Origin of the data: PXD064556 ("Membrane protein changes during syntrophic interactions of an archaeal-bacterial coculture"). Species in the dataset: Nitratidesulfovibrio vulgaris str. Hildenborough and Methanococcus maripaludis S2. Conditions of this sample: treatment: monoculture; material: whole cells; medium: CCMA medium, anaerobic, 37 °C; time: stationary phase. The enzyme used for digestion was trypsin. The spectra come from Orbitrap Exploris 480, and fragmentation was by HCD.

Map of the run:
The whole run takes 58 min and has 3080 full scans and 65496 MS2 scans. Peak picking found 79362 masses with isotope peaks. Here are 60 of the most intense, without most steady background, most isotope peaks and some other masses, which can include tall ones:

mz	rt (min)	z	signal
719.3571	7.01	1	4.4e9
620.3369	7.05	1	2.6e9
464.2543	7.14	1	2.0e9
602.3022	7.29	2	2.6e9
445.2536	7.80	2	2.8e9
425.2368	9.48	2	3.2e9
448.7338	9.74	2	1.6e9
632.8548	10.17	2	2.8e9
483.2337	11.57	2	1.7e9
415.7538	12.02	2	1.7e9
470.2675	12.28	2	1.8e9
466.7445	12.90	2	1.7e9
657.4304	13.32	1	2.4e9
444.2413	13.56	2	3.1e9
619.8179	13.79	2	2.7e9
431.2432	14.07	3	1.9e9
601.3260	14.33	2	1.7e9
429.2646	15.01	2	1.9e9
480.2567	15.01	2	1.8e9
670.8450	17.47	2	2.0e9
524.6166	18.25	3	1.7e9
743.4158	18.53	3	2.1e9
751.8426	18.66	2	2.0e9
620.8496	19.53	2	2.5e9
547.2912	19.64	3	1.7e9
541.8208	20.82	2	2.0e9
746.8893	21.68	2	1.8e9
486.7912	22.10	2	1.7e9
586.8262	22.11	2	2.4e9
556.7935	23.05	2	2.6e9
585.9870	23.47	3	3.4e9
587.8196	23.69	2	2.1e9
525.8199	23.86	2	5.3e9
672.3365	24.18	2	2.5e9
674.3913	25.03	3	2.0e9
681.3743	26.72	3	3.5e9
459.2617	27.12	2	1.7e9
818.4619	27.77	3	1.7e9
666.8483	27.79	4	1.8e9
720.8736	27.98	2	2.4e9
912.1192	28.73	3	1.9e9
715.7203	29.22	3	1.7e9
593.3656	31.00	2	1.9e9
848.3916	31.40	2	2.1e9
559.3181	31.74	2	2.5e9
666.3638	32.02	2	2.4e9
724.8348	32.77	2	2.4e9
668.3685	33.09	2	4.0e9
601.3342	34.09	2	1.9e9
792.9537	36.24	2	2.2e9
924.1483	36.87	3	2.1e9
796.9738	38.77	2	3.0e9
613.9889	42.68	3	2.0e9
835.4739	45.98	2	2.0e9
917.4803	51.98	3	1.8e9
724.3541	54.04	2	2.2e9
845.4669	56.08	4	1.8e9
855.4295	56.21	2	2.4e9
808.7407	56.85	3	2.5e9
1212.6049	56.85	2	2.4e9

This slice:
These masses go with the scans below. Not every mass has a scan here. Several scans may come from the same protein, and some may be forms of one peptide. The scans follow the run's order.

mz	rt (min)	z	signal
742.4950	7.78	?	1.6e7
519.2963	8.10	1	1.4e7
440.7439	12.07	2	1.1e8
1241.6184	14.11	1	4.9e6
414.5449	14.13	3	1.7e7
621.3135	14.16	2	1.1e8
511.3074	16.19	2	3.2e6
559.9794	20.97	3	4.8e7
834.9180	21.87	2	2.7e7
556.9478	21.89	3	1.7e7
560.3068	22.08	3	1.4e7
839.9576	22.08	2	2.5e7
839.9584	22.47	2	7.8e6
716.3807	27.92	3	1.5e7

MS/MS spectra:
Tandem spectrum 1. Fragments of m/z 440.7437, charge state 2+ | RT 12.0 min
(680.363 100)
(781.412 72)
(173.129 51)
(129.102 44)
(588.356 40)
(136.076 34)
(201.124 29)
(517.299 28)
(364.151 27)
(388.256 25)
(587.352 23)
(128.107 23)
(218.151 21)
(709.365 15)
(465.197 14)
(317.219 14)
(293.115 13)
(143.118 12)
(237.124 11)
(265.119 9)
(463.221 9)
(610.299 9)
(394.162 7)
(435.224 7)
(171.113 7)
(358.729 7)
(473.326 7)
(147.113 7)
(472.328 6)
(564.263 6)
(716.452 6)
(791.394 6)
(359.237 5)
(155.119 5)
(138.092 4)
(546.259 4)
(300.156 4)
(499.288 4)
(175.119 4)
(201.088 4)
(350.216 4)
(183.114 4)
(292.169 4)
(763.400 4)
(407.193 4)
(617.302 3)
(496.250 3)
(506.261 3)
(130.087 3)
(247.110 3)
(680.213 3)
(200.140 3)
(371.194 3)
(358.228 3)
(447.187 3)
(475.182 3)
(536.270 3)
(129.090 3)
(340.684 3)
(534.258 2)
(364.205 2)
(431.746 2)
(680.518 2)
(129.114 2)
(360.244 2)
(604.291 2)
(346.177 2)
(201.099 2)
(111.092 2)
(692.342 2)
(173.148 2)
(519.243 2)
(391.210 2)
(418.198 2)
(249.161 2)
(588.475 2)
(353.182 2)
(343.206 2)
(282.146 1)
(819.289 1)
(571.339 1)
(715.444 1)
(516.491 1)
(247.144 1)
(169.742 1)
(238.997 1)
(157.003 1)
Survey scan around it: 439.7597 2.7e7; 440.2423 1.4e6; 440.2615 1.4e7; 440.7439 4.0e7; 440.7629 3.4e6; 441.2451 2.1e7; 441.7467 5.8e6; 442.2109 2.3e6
Fragment annotation: 147.113 (y1 +K), 218.151 (y2 +A), 317.219 (y3 +V), 388.256 (y4 +A), 517.299 (y5 +E), 680.363 (y6 +Y), 340.684 (y6(2+)), 781.412 (y7 +T), 391.210 (y7(2+)), 201.124 (b2 +VT), 564.263 (b5 +YEA), 129.102 (y1-18), 130.087 (y1-17), 200.140 (y2-18), 499.288 (y5-18), 763.400 (y7-18), 183.114 (b2-18), 346.177 (b3-18), 546.259 (b5-18), 173.129 (a2), 536.270 (a5), 143.118 (internal AV-28), 171.113 (internal AV), 201.088 (internal EA), 237.124 (internal TY-28), 247.110 (internal TY-18), 265.119 (internal TY), 282.146 (internal EAV-18), 293.115 (internal YE), 300.156 (internal EAV), 364.151 (internal YEA), 371.194 (internal EAVA), 394.162 (internal TYE), 463.221 (internal YEAV), 465.197 (internal TYEA), 136.076 (immonium Y)
Leading candidate: VTYEAVAK (confidence 99%)

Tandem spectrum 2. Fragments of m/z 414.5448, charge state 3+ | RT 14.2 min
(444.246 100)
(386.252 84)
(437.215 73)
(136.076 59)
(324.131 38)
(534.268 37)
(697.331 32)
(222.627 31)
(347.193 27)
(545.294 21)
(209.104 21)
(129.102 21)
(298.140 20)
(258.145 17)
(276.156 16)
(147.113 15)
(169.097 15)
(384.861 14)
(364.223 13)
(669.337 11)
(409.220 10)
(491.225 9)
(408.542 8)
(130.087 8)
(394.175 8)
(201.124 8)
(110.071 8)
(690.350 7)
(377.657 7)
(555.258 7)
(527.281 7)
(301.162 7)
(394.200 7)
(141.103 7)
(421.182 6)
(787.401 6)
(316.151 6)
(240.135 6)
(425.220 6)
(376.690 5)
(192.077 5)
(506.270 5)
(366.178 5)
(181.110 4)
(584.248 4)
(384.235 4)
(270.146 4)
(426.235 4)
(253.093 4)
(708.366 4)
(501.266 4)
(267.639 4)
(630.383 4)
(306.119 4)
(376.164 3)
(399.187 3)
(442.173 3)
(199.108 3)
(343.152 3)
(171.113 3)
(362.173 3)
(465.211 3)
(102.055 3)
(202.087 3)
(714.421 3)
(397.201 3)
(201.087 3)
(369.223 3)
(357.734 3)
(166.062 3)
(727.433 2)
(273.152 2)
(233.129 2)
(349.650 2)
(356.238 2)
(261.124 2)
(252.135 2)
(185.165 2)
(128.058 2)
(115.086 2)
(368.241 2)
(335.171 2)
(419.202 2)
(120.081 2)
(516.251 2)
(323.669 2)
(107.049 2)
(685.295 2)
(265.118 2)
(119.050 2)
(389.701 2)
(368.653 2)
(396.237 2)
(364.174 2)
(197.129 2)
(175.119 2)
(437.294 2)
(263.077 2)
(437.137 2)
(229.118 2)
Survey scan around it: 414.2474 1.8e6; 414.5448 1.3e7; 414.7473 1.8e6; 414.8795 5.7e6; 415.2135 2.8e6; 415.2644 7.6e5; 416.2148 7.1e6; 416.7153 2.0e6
Fragment annotation: 147.113 (y1 +K), 276.156 (y2 +E), 347.193 (y3 +A), 444.246 (y4 +P), 222.627 (y4(2+)), 545.294 (y5 +T), 273.152 (y5(2+)), 209.104 (b2 +AH), 324.131 (b3 +D), 437.215 (b4 +L), 534.268 (b5 +P), 267.639 (b5(2+)), 697.331 (b6 +Y), 129.102 (y1-18), 130.087 (y1-17), 258.145 (y2-18), 426.235 (y4-18), 527.281 (y5-18), 690.350 (y6-18), 787.401 (y7-18), 394.200 (y7-18(2+)), 306.119 (b3-18), 419.202 (b4-18), 181.110 (a2), 409.220 (a4), 506.270 (a5), 669.337 (a6), 408.542 (precursor-18(3+)), 141.103 (internal PA-28), 169.097 (internal PA), 171.113 (internal TP-28), 199.108 (internal TP), 201.087 (internal AE), 201.124 (internal DL-28), 229.118 (internal DL), 233.129 (internal PY-28), 252.135 (internal TPA-18), 253.093 (internal HD), 261.124 (internal PY), 265.118 (internal YT), 270.146 (internal TPA), 298.140 (internal PAE), 362.173 (internal PYT), 366.178 (internal HDL), 399.187 (internal TPAE), 102.055 (immonium E), 110.071 (immonium H), 136.076 (immonium Y)
Leading candidate: AHDLPYTPAEK (confidence 99%)

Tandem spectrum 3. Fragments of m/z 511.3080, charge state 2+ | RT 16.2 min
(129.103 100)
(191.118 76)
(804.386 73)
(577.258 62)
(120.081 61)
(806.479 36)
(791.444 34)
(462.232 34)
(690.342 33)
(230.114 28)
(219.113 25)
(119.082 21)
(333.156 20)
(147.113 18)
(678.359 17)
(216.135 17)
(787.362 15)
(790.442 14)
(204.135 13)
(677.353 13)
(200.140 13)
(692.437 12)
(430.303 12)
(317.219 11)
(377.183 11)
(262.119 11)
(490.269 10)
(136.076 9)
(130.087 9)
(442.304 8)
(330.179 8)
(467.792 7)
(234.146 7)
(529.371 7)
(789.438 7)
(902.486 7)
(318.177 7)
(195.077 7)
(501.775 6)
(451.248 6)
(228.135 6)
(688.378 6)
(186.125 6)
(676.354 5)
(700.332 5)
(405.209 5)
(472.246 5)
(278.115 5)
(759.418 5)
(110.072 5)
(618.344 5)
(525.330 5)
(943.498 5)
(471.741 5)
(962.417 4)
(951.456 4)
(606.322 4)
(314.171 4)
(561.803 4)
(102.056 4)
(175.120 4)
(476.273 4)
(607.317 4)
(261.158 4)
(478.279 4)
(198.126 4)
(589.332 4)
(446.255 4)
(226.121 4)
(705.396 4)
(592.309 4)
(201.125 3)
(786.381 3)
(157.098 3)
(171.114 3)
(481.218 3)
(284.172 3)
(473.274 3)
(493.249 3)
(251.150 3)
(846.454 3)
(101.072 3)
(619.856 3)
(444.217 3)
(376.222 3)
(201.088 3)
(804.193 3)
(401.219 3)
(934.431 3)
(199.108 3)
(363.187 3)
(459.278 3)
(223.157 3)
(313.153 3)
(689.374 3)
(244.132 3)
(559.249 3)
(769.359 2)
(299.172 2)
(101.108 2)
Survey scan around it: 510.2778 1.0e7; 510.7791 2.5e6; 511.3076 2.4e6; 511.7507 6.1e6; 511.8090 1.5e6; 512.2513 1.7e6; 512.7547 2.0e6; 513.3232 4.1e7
Fragment annotation: 147.113 (y1 +K), 204.135 (y2 +G), 317.219 (y3 +L), 430.303 (y4 +L), 529.371 (y5 +V), 692.437 (y6 +Y), 806.479 (y7 +N), 467.792 (y8(2+) +K), 216.135 (b2 +SK), 330.179 (b3 +N), 592.309 (b5 +YV), 705.396 (b6 +L), 129.103 (y1-18), 130.087 (y1-17), 186.125 (y2-18), 459.278 (y8-17(2+)), 198.126 (b2-18), 199.108 (b2-17), 313.153 (b3-17), 101.108 (immonium K), 136.076 (immonium Y)
Leading candidate: SKNYVLLGK (confidence 99%)
Likely also present: AFNIDGSGNK [z=2] - 219.113 (b2), 261.158 (y2), 318.177 (y3), 333.156 (b3), 405.209 (y4), 462.232 (y5), 577.258 (y6), 690.342 (y7), 804.386 (y8), 951.456 (y9)

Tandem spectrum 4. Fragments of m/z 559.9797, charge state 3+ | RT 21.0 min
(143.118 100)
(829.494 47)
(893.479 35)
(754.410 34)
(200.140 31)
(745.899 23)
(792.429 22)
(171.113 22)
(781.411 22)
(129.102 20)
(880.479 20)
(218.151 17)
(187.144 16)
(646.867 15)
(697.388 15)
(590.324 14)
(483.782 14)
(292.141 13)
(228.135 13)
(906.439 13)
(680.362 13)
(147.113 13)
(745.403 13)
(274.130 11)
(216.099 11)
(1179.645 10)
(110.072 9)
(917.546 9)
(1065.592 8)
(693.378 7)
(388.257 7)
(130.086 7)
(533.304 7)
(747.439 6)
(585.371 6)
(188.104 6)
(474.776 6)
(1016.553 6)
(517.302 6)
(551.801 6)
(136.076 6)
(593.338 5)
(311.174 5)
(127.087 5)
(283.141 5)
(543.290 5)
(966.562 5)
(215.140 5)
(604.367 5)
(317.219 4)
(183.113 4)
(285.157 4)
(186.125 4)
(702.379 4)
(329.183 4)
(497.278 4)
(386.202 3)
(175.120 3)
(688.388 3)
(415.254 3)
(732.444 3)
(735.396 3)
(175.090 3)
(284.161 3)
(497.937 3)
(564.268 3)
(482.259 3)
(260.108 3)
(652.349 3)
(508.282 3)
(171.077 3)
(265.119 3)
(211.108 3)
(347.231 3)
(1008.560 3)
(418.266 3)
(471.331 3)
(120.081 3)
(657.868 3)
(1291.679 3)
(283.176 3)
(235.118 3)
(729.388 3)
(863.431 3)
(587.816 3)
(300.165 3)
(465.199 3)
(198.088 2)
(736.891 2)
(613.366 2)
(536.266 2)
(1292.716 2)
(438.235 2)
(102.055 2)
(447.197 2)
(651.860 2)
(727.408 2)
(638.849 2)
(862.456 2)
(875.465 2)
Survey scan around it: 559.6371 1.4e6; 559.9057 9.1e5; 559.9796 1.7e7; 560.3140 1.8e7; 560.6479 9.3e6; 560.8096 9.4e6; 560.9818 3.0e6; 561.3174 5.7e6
Fragment annotation: 147.113 (y1 +K), 218.151 (y2 +A), 317.219 (y3 +V), 388.257 (y4 +A), 517.302 (y5 +E), 680.362 (y6 +Y), 781.411 (y7 +T), 880.479 (y8 +V), 1065.592 (y10 +GK), 533.304 (y10(2+)), 1179.645 (y11 +N), 590.324 (y11(2+)), 1292.716 (y12 +L), 646.867 (y12(2+)), 697.388 (y13(2+) +T), 754.410 (y14(2+) +N), 171.113 (b2 +GL), 285.157 (b3 +N), 386.202 (b4 +T), 129.102 (y1-18), 130.086 (y1-17), 200.140 (y2-18), 862.456 (y8-18), 688.388 (y13-18(2+)), 745.403 (y14-18(2+)), 745.899 (y14-17(2+)), 482.259 (b5-17), 652.349 (b7-18), 143.118 (a2), 186.125 (internal GK), 187.144 (internal TL-28), 188.104 (internal NT-28), 198.088 (internal NT-18), 215.140 (internal TL), 216.099 (internal NT), 265.119 (internal TY), 300.165 (internal NGK), 465.199 (internal TYEA), 102.055 (immonium E), 136.076 (immonium Y)
Leading candidate: GLNTLNGKVTYEAVAK (confidence 50%); or GLNTINGKVTYEAVAK (confidence 50%)
Leucine and isoleucine cannot be told apart here.
Likely also present: NLTGMSVATVK [z=2] - 228.135 (b2), 329.183 (b3), 347.231 (y3), 418.266 (y4), 604.367 (y6), 792.429 (y8), 893.479 (y9)

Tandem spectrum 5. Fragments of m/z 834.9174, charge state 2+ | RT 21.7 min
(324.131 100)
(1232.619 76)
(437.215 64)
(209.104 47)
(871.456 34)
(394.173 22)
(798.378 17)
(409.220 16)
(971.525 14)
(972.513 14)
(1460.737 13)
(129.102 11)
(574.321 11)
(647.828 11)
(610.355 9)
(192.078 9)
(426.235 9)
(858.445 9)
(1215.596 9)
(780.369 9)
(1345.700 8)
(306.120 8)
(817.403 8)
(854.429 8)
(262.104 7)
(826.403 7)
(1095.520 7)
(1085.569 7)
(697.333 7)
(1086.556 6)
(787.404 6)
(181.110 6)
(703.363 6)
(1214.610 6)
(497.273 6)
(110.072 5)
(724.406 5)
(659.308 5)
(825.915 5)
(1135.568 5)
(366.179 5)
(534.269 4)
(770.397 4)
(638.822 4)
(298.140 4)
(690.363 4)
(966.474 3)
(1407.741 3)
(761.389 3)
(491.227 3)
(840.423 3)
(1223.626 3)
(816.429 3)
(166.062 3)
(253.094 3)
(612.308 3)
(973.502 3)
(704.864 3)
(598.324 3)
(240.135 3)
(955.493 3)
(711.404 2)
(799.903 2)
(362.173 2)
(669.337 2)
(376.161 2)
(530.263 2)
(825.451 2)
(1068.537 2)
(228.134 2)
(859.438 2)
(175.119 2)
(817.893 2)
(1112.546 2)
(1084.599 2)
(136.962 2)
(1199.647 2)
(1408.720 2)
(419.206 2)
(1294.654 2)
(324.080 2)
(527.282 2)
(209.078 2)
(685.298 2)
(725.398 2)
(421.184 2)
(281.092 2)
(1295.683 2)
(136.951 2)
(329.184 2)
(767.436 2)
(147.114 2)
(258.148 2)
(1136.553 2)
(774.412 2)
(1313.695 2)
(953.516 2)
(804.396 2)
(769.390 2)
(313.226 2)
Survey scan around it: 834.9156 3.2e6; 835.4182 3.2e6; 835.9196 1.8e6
Against scan 2, this peptide measures about 427.21 Da heavier. Shared peaks include scan 2's b2, b3, b4, b5 and b6. Shifted by that mass: scan 2's y1 to 574.321 (y5 here), y2 to 703.363 (y6 here), y3 to 774.412 (y7 here), y4 to 871.456 (y8 here), y5 to 972.513 (y9 here).
Fragment annotation: 262.104 (y2 +NE), 574.321 (y5 +KAL), 703.363 (y6 +E), 774.412 (y7 +A), 871.456 (y8 +P), 972.513 (y9 +T), 1135.568 (y10 +Y), 1232.619 (y11 +P), 1345.700 (y12 +L), 1460.737 (y13 +D), 209.104 (b2 +AH), 324.131 (b3 +D), 437.215 (b4 +L), 534.269 (b5 +P), 697.333 (b6 +Y), 798.378 (b7 +T), 966.474 (b9 +PA), 1095.520 (b10 +E), 612.308 (b11(2+) +K), 1294.654 (b12 +A), 647.828 (b12(2+)), 1407.741 (b13 +L), 761.389 (b14(2+) +N), 854.429 (y8-17), 1214.610 (y11-18), 1215.596 (y11-17), 306.120 (b3-18), 419.206 (b4-18), 780.369 (b7-18), 638.822 (b12-18(2+)), 181.110 (a2), 409.220 (a4), 669.337 (a6), 825.915 (precursor-18(2+)), 826.403 (precursor-17(2+)), 228.134 (internal LN), 240.135 (internal EK-18), 253.094 (internal HD), 258.148 (internal EK), 298.140 (internal PAE), 313.226 (internal KAL), 329.184 (internal AEK), 362.173 (internal PYT), 366.179 (internal HDL), 426.235 (internal PAEK), 497.273 (internal PAEKA), 530.263 (internal PYTPA), 610.355 (internal PAEKAL), 659.308 (internal PYTPAE), 110.072 (immonium H)
Leading candidate: AHDLPYTPAEKALNE (confidence 99%)

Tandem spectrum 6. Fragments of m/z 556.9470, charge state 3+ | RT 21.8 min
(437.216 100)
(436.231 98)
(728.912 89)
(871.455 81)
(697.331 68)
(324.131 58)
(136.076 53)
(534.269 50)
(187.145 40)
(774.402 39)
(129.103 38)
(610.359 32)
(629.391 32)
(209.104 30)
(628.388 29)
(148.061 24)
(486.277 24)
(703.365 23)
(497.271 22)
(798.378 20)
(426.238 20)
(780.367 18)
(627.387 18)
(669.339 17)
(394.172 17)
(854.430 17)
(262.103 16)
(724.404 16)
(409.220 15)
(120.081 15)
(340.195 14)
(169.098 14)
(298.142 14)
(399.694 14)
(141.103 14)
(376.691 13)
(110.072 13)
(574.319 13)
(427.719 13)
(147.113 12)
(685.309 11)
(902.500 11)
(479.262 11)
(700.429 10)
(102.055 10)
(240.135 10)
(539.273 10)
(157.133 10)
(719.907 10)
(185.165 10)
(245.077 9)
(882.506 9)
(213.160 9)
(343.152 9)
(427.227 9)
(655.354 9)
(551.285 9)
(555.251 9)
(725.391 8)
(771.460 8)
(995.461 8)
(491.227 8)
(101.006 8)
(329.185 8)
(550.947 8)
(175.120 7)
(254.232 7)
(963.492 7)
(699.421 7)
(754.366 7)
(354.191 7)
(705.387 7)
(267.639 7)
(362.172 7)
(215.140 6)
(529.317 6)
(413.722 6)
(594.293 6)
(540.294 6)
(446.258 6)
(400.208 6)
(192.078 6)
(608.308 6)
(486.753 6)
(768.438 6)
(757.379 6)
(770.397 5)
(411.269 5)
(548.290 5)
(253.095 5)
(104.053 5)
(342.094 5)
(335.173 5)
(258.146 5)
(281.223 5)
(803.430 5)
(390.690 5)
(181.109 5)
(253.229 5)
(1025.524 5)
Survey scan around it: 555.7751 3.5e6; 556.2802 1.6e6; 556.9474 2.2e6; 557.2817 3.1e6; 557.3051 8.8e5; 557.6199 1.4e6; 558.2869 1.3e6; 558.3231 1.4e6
Same neutral mass as scan 5, in a different charge state and at about the same time. The peaks in common include that scan's b5, b6, b7, y2, y5, y6, y7 and y8.
Fragment annotation: 148.061 (y1 +E), 262.103 (y2 +N), 574.319 (y5 +KAL), 703.365 (y6 +E), 774.402 (y7 +A), 871.455 (y8 +P), 436.231 (y8(2+)), 486.753 (y9(2+) +T), 209.104 (b2 +AH), 324.131 (b3 +D), 437.216 (b4 +L), 534.269 (b5 +P), 267.639 (b5(2+)), 697.331 (b6 +Y), 798.378 (b7 +T), 399.694 (b7(2+)), 245.077 (y2-17), 757.379 (y7-17), 854.430 (y8-17), 427.227 (y8-18(2+)), 427.719 (y8-17(2+)), 780.367 (b7-18), 390.690 (b7-18(2+)), 181.109 (a2), 409.220 (a4), 669.339 (a6), 550.947 (precursor-18(3+)), 141.103 (internal PA-28), 169.098 (internal PA), 240.135 (internal EK-18), 253.095 (internal HD), 258.146 (internal EK), 298.142 (internal PAE), 329.185 (internal AEK), 362.172 (internal PYT), 426.238 (internal PAEK), 497.271 (internal PAEKA), 610.359 (internal PAEKAL), 102.055 (immonium E), 110.072 (immonium H), 136.076 (immonium Y), 551.285 (precursor-18(3+) 13C)
Leading candidate: AHDLPYTPAEKALNE (confidence 99%)

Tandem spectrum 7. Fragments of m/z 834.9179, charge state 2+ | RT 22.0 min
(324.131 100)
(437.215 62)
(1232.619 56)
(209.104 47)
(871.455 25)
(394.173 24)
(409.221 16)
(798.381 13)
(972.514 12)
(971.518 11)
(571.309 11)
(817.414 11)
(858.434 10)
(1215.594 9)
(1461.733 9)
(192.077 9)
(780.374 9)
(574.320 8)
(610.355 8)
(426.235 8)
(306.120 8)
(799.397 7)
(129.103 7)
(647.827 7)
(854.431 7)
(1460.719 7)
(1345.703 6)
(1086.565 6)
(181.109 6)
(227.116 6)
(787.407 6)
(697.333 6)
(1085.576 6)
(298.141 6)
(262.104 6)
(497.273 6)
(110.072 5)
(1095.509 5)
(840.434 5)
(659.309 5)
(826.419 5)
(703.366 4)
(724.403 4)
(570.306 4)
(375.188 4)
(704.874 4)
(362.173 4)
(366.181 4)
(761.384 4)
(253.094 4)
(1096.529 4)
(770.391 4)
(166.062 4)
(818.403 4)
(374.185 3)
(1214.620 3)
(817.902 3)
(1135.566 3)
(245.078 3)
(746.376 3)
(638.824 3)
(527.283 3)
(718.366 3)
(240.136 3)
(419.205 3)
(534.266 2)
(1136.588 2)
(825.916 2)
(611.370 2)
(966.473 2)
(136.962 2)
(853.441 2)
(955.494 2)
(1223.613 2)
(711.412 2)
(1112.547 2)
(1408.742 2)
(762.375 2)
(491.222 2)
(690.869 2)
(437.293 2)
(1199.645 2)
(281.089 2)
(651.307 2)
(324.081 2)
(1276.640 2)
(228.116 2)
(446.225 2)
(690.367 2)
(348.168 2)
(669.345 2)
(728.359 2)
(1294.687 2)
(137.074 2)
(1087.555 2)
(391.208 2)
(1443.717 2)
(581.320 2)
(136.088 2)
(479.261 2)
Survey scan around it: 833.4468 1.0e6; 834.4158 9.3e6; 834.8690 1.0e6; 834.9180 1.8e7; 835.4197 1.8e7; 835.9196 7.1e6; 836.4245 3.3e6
The same precursor as scan 5 and at about the same time. The peaks in common include scan 5's y2, y5, y6, y8, y10, y11, y12 and y13.
Fragment annotation: 262.104 (y2 +NE), 375.188 (y3 +L), 446.225 (y4 +A), 574.320 (y5 +K), 703.366 (y6 +E), 871.455 (y8 +PA), 1135.566 (y10 +YT), 1232.619 (y11 +P), 1345.703 (y12 +L), 1460.719 (y13 +D), 799.397 (y14(2+) +H), 209.104 (b2 +AH), 324.131 (b3 +D), 437.215 (b4 +L), 534.266 (b5 +P), 697.333 (b6 +Y), 798.381 (b7 +T), 966.473 (b9 +PA), 1095.509 (b10 +E), 1223.613 (b11 +K), 647.827 (b12(2+) +A), 761.384 (b14(2+) +LN), 245.078 (y2-17), 853.441 (y8-18), 854.431 (y8-17), 1214.620 (y11-18), 1215.594 (y11-17), 1443.717 (y13-17), 306.120 (b3-18), 419.205 (b4-18), 780.374 (b7-18), 1276.640 (b12-18), 638.824 (b12-18(2+)), 181.109 (a2), 409.221 (a4), 825.916 (precursor-18(2+)), 253.094 (internal HD), 298.141 (internal PAE), 362.173 (internal PYT), 366.181 (internal HDL), 426.235 (internal PAEK), 497.273 (internal PAEKA), 610.355 (internal PAEKAL), 659.309 (internal PYTPAE), 110.072 (immonium H), 826.419 (precursor-18(2+) 13C), 1461.733 (y13 13C)
Leading candidate: AHDLPYTPAEKALNE (confidence 99%)

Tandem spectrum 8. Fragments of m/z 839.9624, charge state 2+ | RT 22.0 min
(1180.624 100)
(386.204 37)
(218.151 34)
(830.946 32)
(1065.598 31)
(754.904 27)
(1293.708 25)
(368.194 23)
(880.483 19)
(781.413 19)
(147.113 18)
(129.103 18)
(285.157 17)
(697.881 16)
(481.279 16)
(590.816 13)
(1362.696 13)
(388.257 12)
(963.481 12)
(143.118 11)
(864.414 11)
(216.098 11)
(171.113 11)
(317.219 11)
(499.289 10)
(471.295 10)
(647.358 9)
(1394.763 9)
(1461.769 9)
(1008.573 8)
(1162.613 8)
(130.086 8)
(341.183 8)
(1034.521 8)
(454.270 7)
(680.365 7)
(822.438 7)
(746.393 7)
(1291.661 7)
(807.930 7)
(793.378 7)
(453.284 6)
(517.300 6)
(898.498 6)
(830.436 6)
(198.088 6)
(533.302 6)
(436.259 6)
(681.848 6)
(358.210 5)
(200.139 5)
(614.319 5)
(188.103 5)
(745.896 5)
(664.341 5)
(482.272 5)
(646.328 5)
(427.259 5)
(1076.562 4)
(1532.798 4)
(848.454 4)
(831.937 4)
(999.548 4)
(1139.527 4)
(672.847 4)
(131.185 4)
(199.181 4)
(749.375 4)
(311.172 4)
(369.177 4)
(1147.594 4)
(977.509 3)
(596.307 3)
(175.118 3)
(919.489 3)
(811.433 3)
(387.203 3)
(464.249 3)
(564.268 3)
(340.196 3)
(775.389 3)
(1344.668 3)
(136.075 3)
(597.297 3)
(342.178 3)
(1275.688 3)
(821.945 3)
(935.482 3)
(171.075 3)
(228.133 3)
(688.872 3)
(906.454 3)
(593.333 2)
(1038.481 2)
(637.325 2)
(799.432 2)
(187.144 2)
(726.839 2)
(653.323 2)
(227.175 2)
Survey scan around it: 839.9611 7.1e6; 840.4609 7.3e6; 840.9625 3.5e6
Compared with scan 1, the neutral mass is about 798.44 Da heavier. Recurring here: scan 1's y1, y2, y3, y4, y5, y6 and y7. Moved by the same mass: that scan's b2 to 999.548 (b10 here), b5 to 1362.696 (b13 here).
Fragment annotation: 147.113 (y1 +K), 218.151 (y2 +A), 317.219 (y3 +V), 388.257 (y4 +A), 517.300 (y5 +E), 680.365 (y6 +Y), 781.413 (y7 +T), 880.483 (y8 +V), 1008.573 (y9 +K), 1065.598 (y10 +G), 533.302 (y10(2+)), 1180.624 (y11 +N[Deamidated]), 590.816 (y11(2+)), 1293.708 (y12 +L), 647.358 (y12(2+)), 1394.763 (y13 +T), 697.881 (y13(2+)), 754.904 (y14(2+) +N), 171.113 (b2 +GL), 285.157 (b3 +N), 386.204 (b4 +T), 499.289 (b5 +L), 614.319 (b6 +N[Deamidated]), 799.432 (b8 +GK), 898.498 (b9 +V), 999.548 (b10 +T), 1162.613 (b11 +Y), 1291.661 (b12 +E), 646.328 (b12(2+)), 1362.696 (b13 +A), 681.848 (b13(2+)), 1461.769 (b14 +V), 1532.798 (b15 +A), 129.103 (y1-18), 130.086 (y1-17), 200.139 (y2-18), 1275.688 (y12-18), 688.872 (y13-18(2+)), 745.896 (y14-18(2+)), 746.393 (y14-17(2+)), 368.194 (b4-18), 369.177 (b4-17), 481.279 (b5-18), 596.307 (b6-18), 653.323 (b7-18), 637.325 (b12-18(2+)), 672.847 (b13-18(2+)), 143.118 (a2), 358.210 (a4), 471.295 (a5), 830.946 (precursor-18(2+)), 188.103 (internal NT-28), 198.088 (internal NT-18), 216.098 (internal NT), 228.133 (internal LN), 136.075 (immonium Y)
Leading candidate: GLNTLN[Deamidated]GKVTYEAVAK (confidence 85%); or GLNTIN[Deamidated]GKVTYEAVAK (confidence 10%)
Leucine and isoleucine cannot be told apart here.

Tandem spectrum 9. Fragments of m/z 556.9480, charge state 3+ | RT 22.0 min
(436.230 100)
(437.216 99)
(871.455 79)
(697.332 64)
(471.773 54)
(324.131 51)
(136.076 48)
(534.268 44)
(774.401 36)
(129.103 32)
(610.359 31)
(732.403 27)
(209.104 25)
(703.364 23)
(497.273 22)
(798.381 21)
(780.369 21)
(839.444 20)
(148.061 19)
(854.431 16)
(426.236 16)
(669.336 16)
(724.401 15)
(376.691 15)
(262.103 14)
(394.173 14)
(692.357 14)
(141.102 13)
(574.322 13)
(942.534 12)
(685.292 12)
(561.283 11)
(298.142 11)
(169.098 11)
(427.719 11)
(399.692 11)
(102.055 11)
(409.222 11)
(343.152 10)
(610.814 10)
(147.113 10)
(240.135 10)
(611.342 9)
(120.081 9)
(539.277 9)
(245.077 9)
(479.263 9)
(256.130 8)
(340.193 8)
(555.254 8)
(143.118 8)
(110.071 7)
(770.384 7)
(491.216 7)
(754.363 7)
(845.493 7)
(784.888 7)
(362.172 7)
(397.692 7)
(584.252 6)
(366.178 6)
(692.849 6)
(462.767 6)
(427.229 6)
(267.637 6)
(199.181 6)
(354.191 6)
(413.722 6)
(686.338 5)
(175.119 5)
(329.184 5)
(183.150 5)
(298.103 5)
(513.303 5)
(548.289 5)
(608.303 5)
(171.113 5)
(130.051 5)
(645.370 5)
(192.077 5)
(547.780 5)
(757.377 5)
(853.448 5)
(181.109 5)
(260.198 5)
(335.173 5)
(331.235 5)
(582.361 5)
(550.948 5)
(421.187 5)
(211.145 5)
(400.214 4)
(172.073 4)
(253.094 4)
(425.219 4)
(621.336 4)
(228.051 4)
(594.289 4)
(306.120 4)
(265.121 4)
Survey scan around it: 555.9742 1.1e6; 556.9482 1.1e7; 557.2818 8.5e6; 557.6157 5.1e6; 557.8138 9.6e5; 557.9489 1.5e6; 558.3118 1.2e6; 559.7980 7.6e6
Same neutral mass as scan 7, in a different charge state and at about the same time. Recurring here: scan 7's b4, b5, b6, b7, y2, y5, y6 and y8.
Fragment annotation: 148.061 (y1 +E), 262.103 (y2 +N), 574.322 (y5 +KAL), 703.364 (y6 +E), 774.401 (y7 +A), 871.455 (y8 +P), 436.230 (y8(2+)), 209.104 (b2 +AH), 324.131 (b3 +D), 437.216 (b4 +L), 534.268 (b5 +P), 267.637 (b5(2+)), 697.332 (b6 +Y), 798.381 (b7 +T), 399.692 (b7(2+)), 130.051 (y1-18), 245.077 (y2-17), 686.338 (y6-17), 757.377 (y7-17), 853.448 (y8-18), 854.431 (y8-17), 427.229 (y8-18(2+)), 427.719 (y8-17(2+)), 608.303 (y11-17(2+)), 306.120 (b3-18), 780.369 (b7-18), 181.109 (a2), 409.222 (a4), 669.336 (a6), 770.384 (a7), 550.948 (precursor-18(3+)), 141.102 (internal PA-28), 169.098 (internal PA), 183.150 (internal LP-28), 211.145 (internal LP), 253.094 (internal HD), 265.121 (internal YT), 298.142 (internal PAE), 329.184 (internal AEK), 362.172 (internal PYT), 366.178 (internal HDL), 426.236 (internal PAEK), 497.273 (internal PAEKA), 610.359 (internal PAEKAL), 102.055 (immonium E), 110.071 (immonium H), 136.076 (immonium Y)
Leading candidate: AHDLPYTPAEKALNE (confidence 99%)

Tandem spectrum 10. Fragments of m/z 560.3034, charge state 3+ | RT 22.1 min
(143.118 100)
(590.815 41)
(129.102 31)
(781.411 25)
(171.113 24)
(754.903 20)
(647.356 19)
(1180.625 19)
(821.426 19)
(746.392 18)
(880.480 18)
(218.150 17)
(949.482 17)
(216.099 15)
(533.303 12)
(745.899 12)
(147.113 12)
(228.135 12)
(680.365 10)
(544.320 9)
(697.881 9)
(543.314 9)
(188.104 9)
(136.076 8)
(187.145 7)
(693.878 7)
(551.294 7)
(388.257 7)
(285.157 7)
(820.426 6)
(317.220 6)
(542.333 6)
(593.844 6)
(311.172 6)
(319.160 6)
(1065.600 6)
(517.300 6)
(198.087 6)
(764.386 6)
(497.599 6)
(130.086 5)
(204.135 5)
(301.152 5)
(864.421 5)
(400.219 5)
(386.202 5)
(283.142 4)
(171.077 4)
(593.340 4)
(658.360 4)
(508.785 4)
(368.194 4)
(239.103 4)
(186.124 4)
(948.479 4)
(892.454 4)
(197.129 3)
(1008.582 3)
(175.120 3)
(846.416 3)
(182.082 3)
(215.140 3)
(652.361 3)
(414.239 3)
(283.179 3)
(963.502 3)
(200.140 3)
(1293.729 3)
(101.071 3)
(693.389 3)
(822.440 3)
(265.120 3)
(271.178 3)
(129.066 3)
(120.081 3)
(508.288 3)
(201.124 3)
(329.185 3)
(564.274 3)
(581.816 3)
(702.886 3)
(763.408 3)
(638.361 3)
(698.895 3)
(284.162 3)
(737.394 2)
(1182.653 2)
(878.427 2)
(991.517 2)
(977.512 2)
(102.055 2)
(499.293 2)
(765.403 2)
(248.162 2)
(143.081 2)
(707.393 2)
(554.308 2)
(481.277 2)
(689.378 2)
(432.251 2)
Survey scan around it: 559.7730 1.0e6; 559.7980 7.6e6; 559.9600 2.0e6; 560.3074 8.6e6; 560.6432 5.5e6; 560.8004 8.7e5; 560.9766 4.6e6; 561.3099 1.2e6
The same neutral mass as scan 8, at another charge and at about the same time. Shared peaks include scan 8's y9, y10, y10(2+), y11, y11(2+), y12(2+), y13(2+) and y14(2+).
Fragment annotation: 147.113 (y1 +K), 218.150 (y2 +A), 317.220 (y3 +V), 388.257 (y4 +A), 517.300 (y5 +E), 680.365 (y6 +Y), 781.411 (y7 +T), 880.480 (y8 +V), 1008.582 (y9 +K), 1065.600 (y10 +G), 533.303 (y10(2+)), 1180.625 (y11 +N[Deamidated]), 590.815 (y11(2+)), 647.356 (y12(2+) +L), 697.881 (y13(2+) +T), 754.903 (y14(2+) +N), 171.113 (b2 +GL), 285.157 (b3 +N), 386.202 (b4 +T), 499.293 (b5 +L), 400.219 (b8(2+) +N[Deamidated]GK), 581.816 (b11(2+) +VTY), 129.102 (y1-18), 130.086 (y1-17), 200.140 (y2-18), 201.124 (y2-17), 763.408 (y7-18), 764.386 (y7-17), 638.361 (y12-18(2+)), 689.378 (y13-17(2+)), 745.899 (y14-18(2+)), 746.392 (y14-17(2+)), 368.194 (b4-18), 481.277 (b5-18), 143.118 (a2), 554.308 (precursor-18(3+)), 186.124 (internal GK), 187.145 (internal TL-28), 188.104 (internal NT-28), 197.129 (internal TL-18), 198.087 (internal NT-18), 215.140 (internal TL), 216.099 (internal NT), 228.135 (internal LN), 265.120 (internal TY), 301.152 (internal N[Deamidated]GK), 311.172 (internal LNT-18), 329.185 (internal LNT), 414.239 (internal LN[Deamidated]GK), 102.055 (immonium E), 136.076 (immonium Y)
Leading candidate: GLNTLN[Deamidated]GKVTYEAVAK (confidence 80%); or GLNTIN[Deamidated]GKVTYEAVAK (confidence 10%)
Leucine and isoleucine cannot be told apart here.

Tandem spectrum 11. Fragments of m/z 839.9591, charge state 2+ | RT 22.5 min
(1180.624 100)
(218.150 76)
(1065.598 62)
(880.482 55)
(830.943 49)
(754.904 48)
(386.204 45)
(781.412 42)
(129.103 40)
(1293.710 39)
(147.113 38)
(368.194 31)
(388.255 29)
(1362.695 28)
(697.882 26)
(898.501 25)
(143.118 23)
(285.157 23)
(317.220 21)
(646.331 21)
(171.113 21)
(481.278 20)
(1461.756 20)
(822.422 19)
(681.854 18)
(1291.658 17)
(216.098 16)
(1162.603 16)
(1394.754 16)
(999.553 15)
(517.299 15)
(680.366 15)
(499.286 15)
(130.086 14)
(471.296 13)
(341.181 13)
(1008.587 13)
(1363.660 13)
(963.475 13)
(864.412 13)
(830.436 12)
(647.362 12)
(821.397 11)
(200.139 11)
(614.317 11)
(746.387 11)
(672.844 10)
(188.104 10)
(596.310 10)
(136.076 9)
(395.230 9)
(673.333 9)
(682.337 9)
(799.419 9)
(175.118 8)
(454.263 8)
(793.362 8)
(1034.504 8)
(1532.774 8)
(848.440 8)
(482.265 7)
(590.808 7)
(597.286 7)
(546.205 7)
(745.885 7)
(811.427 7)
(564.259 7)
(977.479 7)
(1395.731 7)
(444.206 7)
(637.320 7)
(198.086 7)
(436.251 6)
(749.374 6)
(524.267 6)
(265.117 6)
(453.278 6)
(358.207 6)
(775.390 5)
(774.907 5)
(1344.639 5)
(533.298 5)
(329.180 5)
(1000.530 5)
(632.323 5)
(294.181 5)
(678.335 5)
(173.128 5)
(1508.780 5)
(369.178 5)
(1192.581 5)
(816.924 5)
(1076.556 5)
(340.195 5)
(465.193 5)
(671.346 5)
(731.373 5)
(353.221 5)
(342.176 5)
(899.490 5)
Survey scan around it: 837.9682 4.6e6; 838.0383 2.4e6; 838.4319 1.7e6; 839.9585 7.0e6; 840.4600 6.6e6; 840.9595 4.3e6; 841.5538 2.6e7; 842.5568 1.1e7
The same precursor as scan 8 and at about the same time. The peaks in common include that scan's y10(2+), y11, y11(2+), y12, y12(2+), y13, y13(2+) and y14(2+).
Fragment annotation: 147.113 (y1 +K), 218.150 (y2 +A), 317.220 (y3 +V), 388.255 (y4 +A), 517.299 (y5 +E), 680.366 (y6 +Y), 781.412 (y7 +T), 880.482 (y8 +V), 1008.587 (y9 +K), 1065.598 (y10 +G), 533.298 (y10(2+)), 1180.624 (y11 +N[Deamidated]), 590.808 (y11(2+)), 1293.710 (y12 +L), 647.362 (y12(2+)), 1394.754 (y13 +T), 697.882 (y13(2+)), 754.904 (y14(2+) +N), 171.113 (b2 +GL), 285.157 (b3 +N), 386.204 (b4 +T), 499.286 (b5 +L), 614.317 (b6 +N[Deamidated]), 671.346 (b7 +G), 898.501 (b9 +KV), 999.553 (b10 +T), 1162.603 (b11 +Y), 1291.658 (b12 +E), 646.331 (b12(2+)), 1362.695 (b13 +A), 681.854 (b13(2+)), 1461.756 (b14 +V), 129.103 (y1-18), 130.086 (y1-17), 200.139 (y2-18), 746.387 (y14-17(2+)), 368.194 (b4-18), 369.178 (b4-17), 481.278 (b5-18), 482.265 (b5-17), 596.310 (b6-18), 597.286 (b6-17), 637.320 (b12-18(2+)), 672.844 (b13-18(2+)), 673.333 (b13-17(2+)), 143.118 (a2), 358.207 (a4), 471.296 (a5), 830.943 (precursor-18(2+)), 188.104 (internal NT-28), 198.086 (internal NT-18), 216.098 (internal NT), 265.117 (internal TY), 329.180 (internal LNT), 444.206 (internal NTLN[Deamidated]), 136.076 (immonium Y)
Leading candidate: GLNTLN[Deamidated]GKVTYEAVAK (confidence 85%); or GLNTIN[Deamidated]GKVTYEAVAK (confidence 10%)
Leucine and isoleucine cannot be told apart here.

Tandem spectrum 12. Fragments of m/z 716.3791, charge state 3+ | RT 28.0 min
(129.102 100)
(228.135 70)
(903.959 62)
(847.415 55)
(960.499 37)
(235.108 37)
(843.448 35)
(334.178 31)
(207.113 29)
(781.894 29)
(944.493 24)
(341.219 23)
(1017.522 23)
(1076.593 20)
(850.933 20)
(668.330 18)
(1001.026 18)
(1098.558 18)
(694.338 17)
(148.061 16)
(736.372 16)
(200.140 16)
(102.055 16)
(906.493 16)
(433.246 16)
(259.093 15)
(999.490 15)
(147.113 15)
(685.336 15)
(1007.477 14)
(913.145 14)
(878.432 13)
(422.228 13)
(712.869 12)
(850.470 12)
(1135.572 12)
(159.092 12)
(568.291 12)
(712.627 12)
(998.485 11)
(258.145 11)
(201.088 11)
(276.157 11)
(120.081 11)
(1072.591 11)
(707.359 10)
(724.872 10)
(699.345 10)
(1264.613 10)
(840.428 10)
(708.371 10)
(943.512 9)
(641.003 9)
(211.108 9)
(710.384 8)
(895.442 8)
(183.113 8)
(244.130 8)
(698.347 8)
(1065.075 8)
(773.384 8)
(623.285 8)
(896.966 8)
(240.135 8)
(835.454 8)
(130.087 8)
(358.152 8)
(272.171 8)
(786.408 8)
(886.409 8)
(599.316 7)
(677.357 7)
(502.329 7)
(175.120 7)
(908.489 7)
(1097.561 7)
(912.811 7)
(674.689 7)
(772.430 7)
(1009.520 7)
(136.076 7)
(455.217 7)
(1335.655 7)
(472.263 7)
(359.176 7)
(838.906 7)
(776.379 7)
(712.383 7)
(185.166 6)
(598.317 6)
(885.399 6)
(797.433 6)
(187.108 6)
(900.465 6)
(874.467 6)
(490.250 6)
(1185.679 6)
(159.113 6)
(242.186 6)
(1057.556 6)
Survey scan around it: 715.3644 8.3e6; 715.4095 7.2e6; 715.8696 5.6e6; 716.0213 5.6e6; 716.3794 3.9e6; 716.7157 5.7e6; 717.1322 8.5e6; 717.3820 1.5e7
Fragment annotation: 175.120 (y1 +R), 677.357 (y6), 878.432 (y8 +SN), 1007.477 (y9 +E), 1135.572 (y10 +K), 568.291 (y10(2+)), 1264.613 (y11 +E), 1335.655 (y12 +A), 668.330 (y12(2+)), 724.872 (y13(2+) +L), 781.894 (y14(2+) +N), 847.415 (y15(2+) +M), 903.959 (y16(2+) +L), 960.499 (y17(2+) +I), 1017.522 (y18(2+) +N), 228.135 (b2 +IN), 341.219 (b3 +I), 838.906 (y15-17(2+)), 895.442 (y16-17(2+)), 211.108 (b2-17), 200.140 (a2), 359.176 (internal LMN), 472.263 (internal NILM), 102.055 (immonium E)
Leading candidate: INILMNLAEKESNSGKTER (confidence 99%)
Likely also present: NGWGLATSNSVSLK [z=2] - 147.113 (y1), 358.152 (b3), 835.454 (y8), 906.493 (y9), 1076.593 (y11)

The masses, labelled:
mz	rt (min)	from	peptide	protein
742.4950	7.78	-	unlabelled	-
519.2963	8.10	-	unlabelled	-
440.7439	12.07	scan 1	VTYEAVAK	ald
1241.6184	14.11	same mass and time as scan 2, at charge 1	AHDLPYTPAEK	ald
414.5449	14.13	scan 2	AHDLPYTPAEK	ald
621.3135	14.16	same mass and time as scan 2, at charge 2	AHDLPYTPAEK	ald
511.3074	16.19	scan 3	SKNYVLLGK	rnp4
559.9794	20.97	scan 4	GLNTLNGKVTYEAVAK (I or L uncertain)	ald
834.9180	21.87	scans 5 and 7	AHDLPYTPAEKALNE	ald
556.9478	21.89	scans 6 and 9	AHDLPYTPAEKALNE	ald
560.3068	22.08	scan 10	GLNTLN[Deamidated]GKVTYEAVAK (I or L uncertain)	ald
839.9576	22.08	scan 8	GLNTLN[Deamidated]GKVTYEAVAK	ald
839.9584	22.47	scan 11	GLNTLN[Deamidated]GKVTYEAVAK	ald
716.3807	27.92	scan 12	INILMNLAEKESNSGKTER	rnp4

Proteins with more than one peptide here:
- Scans 1, 2, 4, 5, 6, 7, 8, 9, 10 and 11: 4 peptides of Alanine dehydrogenase (ald, Q6LX40). These scans cover residues 343-373 of its 373 residues.
- Scans 3 and 12: 2 peptides of Ribonuclease P protein component 4 (rnp4, P62378). These scans cover residues 19-46 of its 110 residues.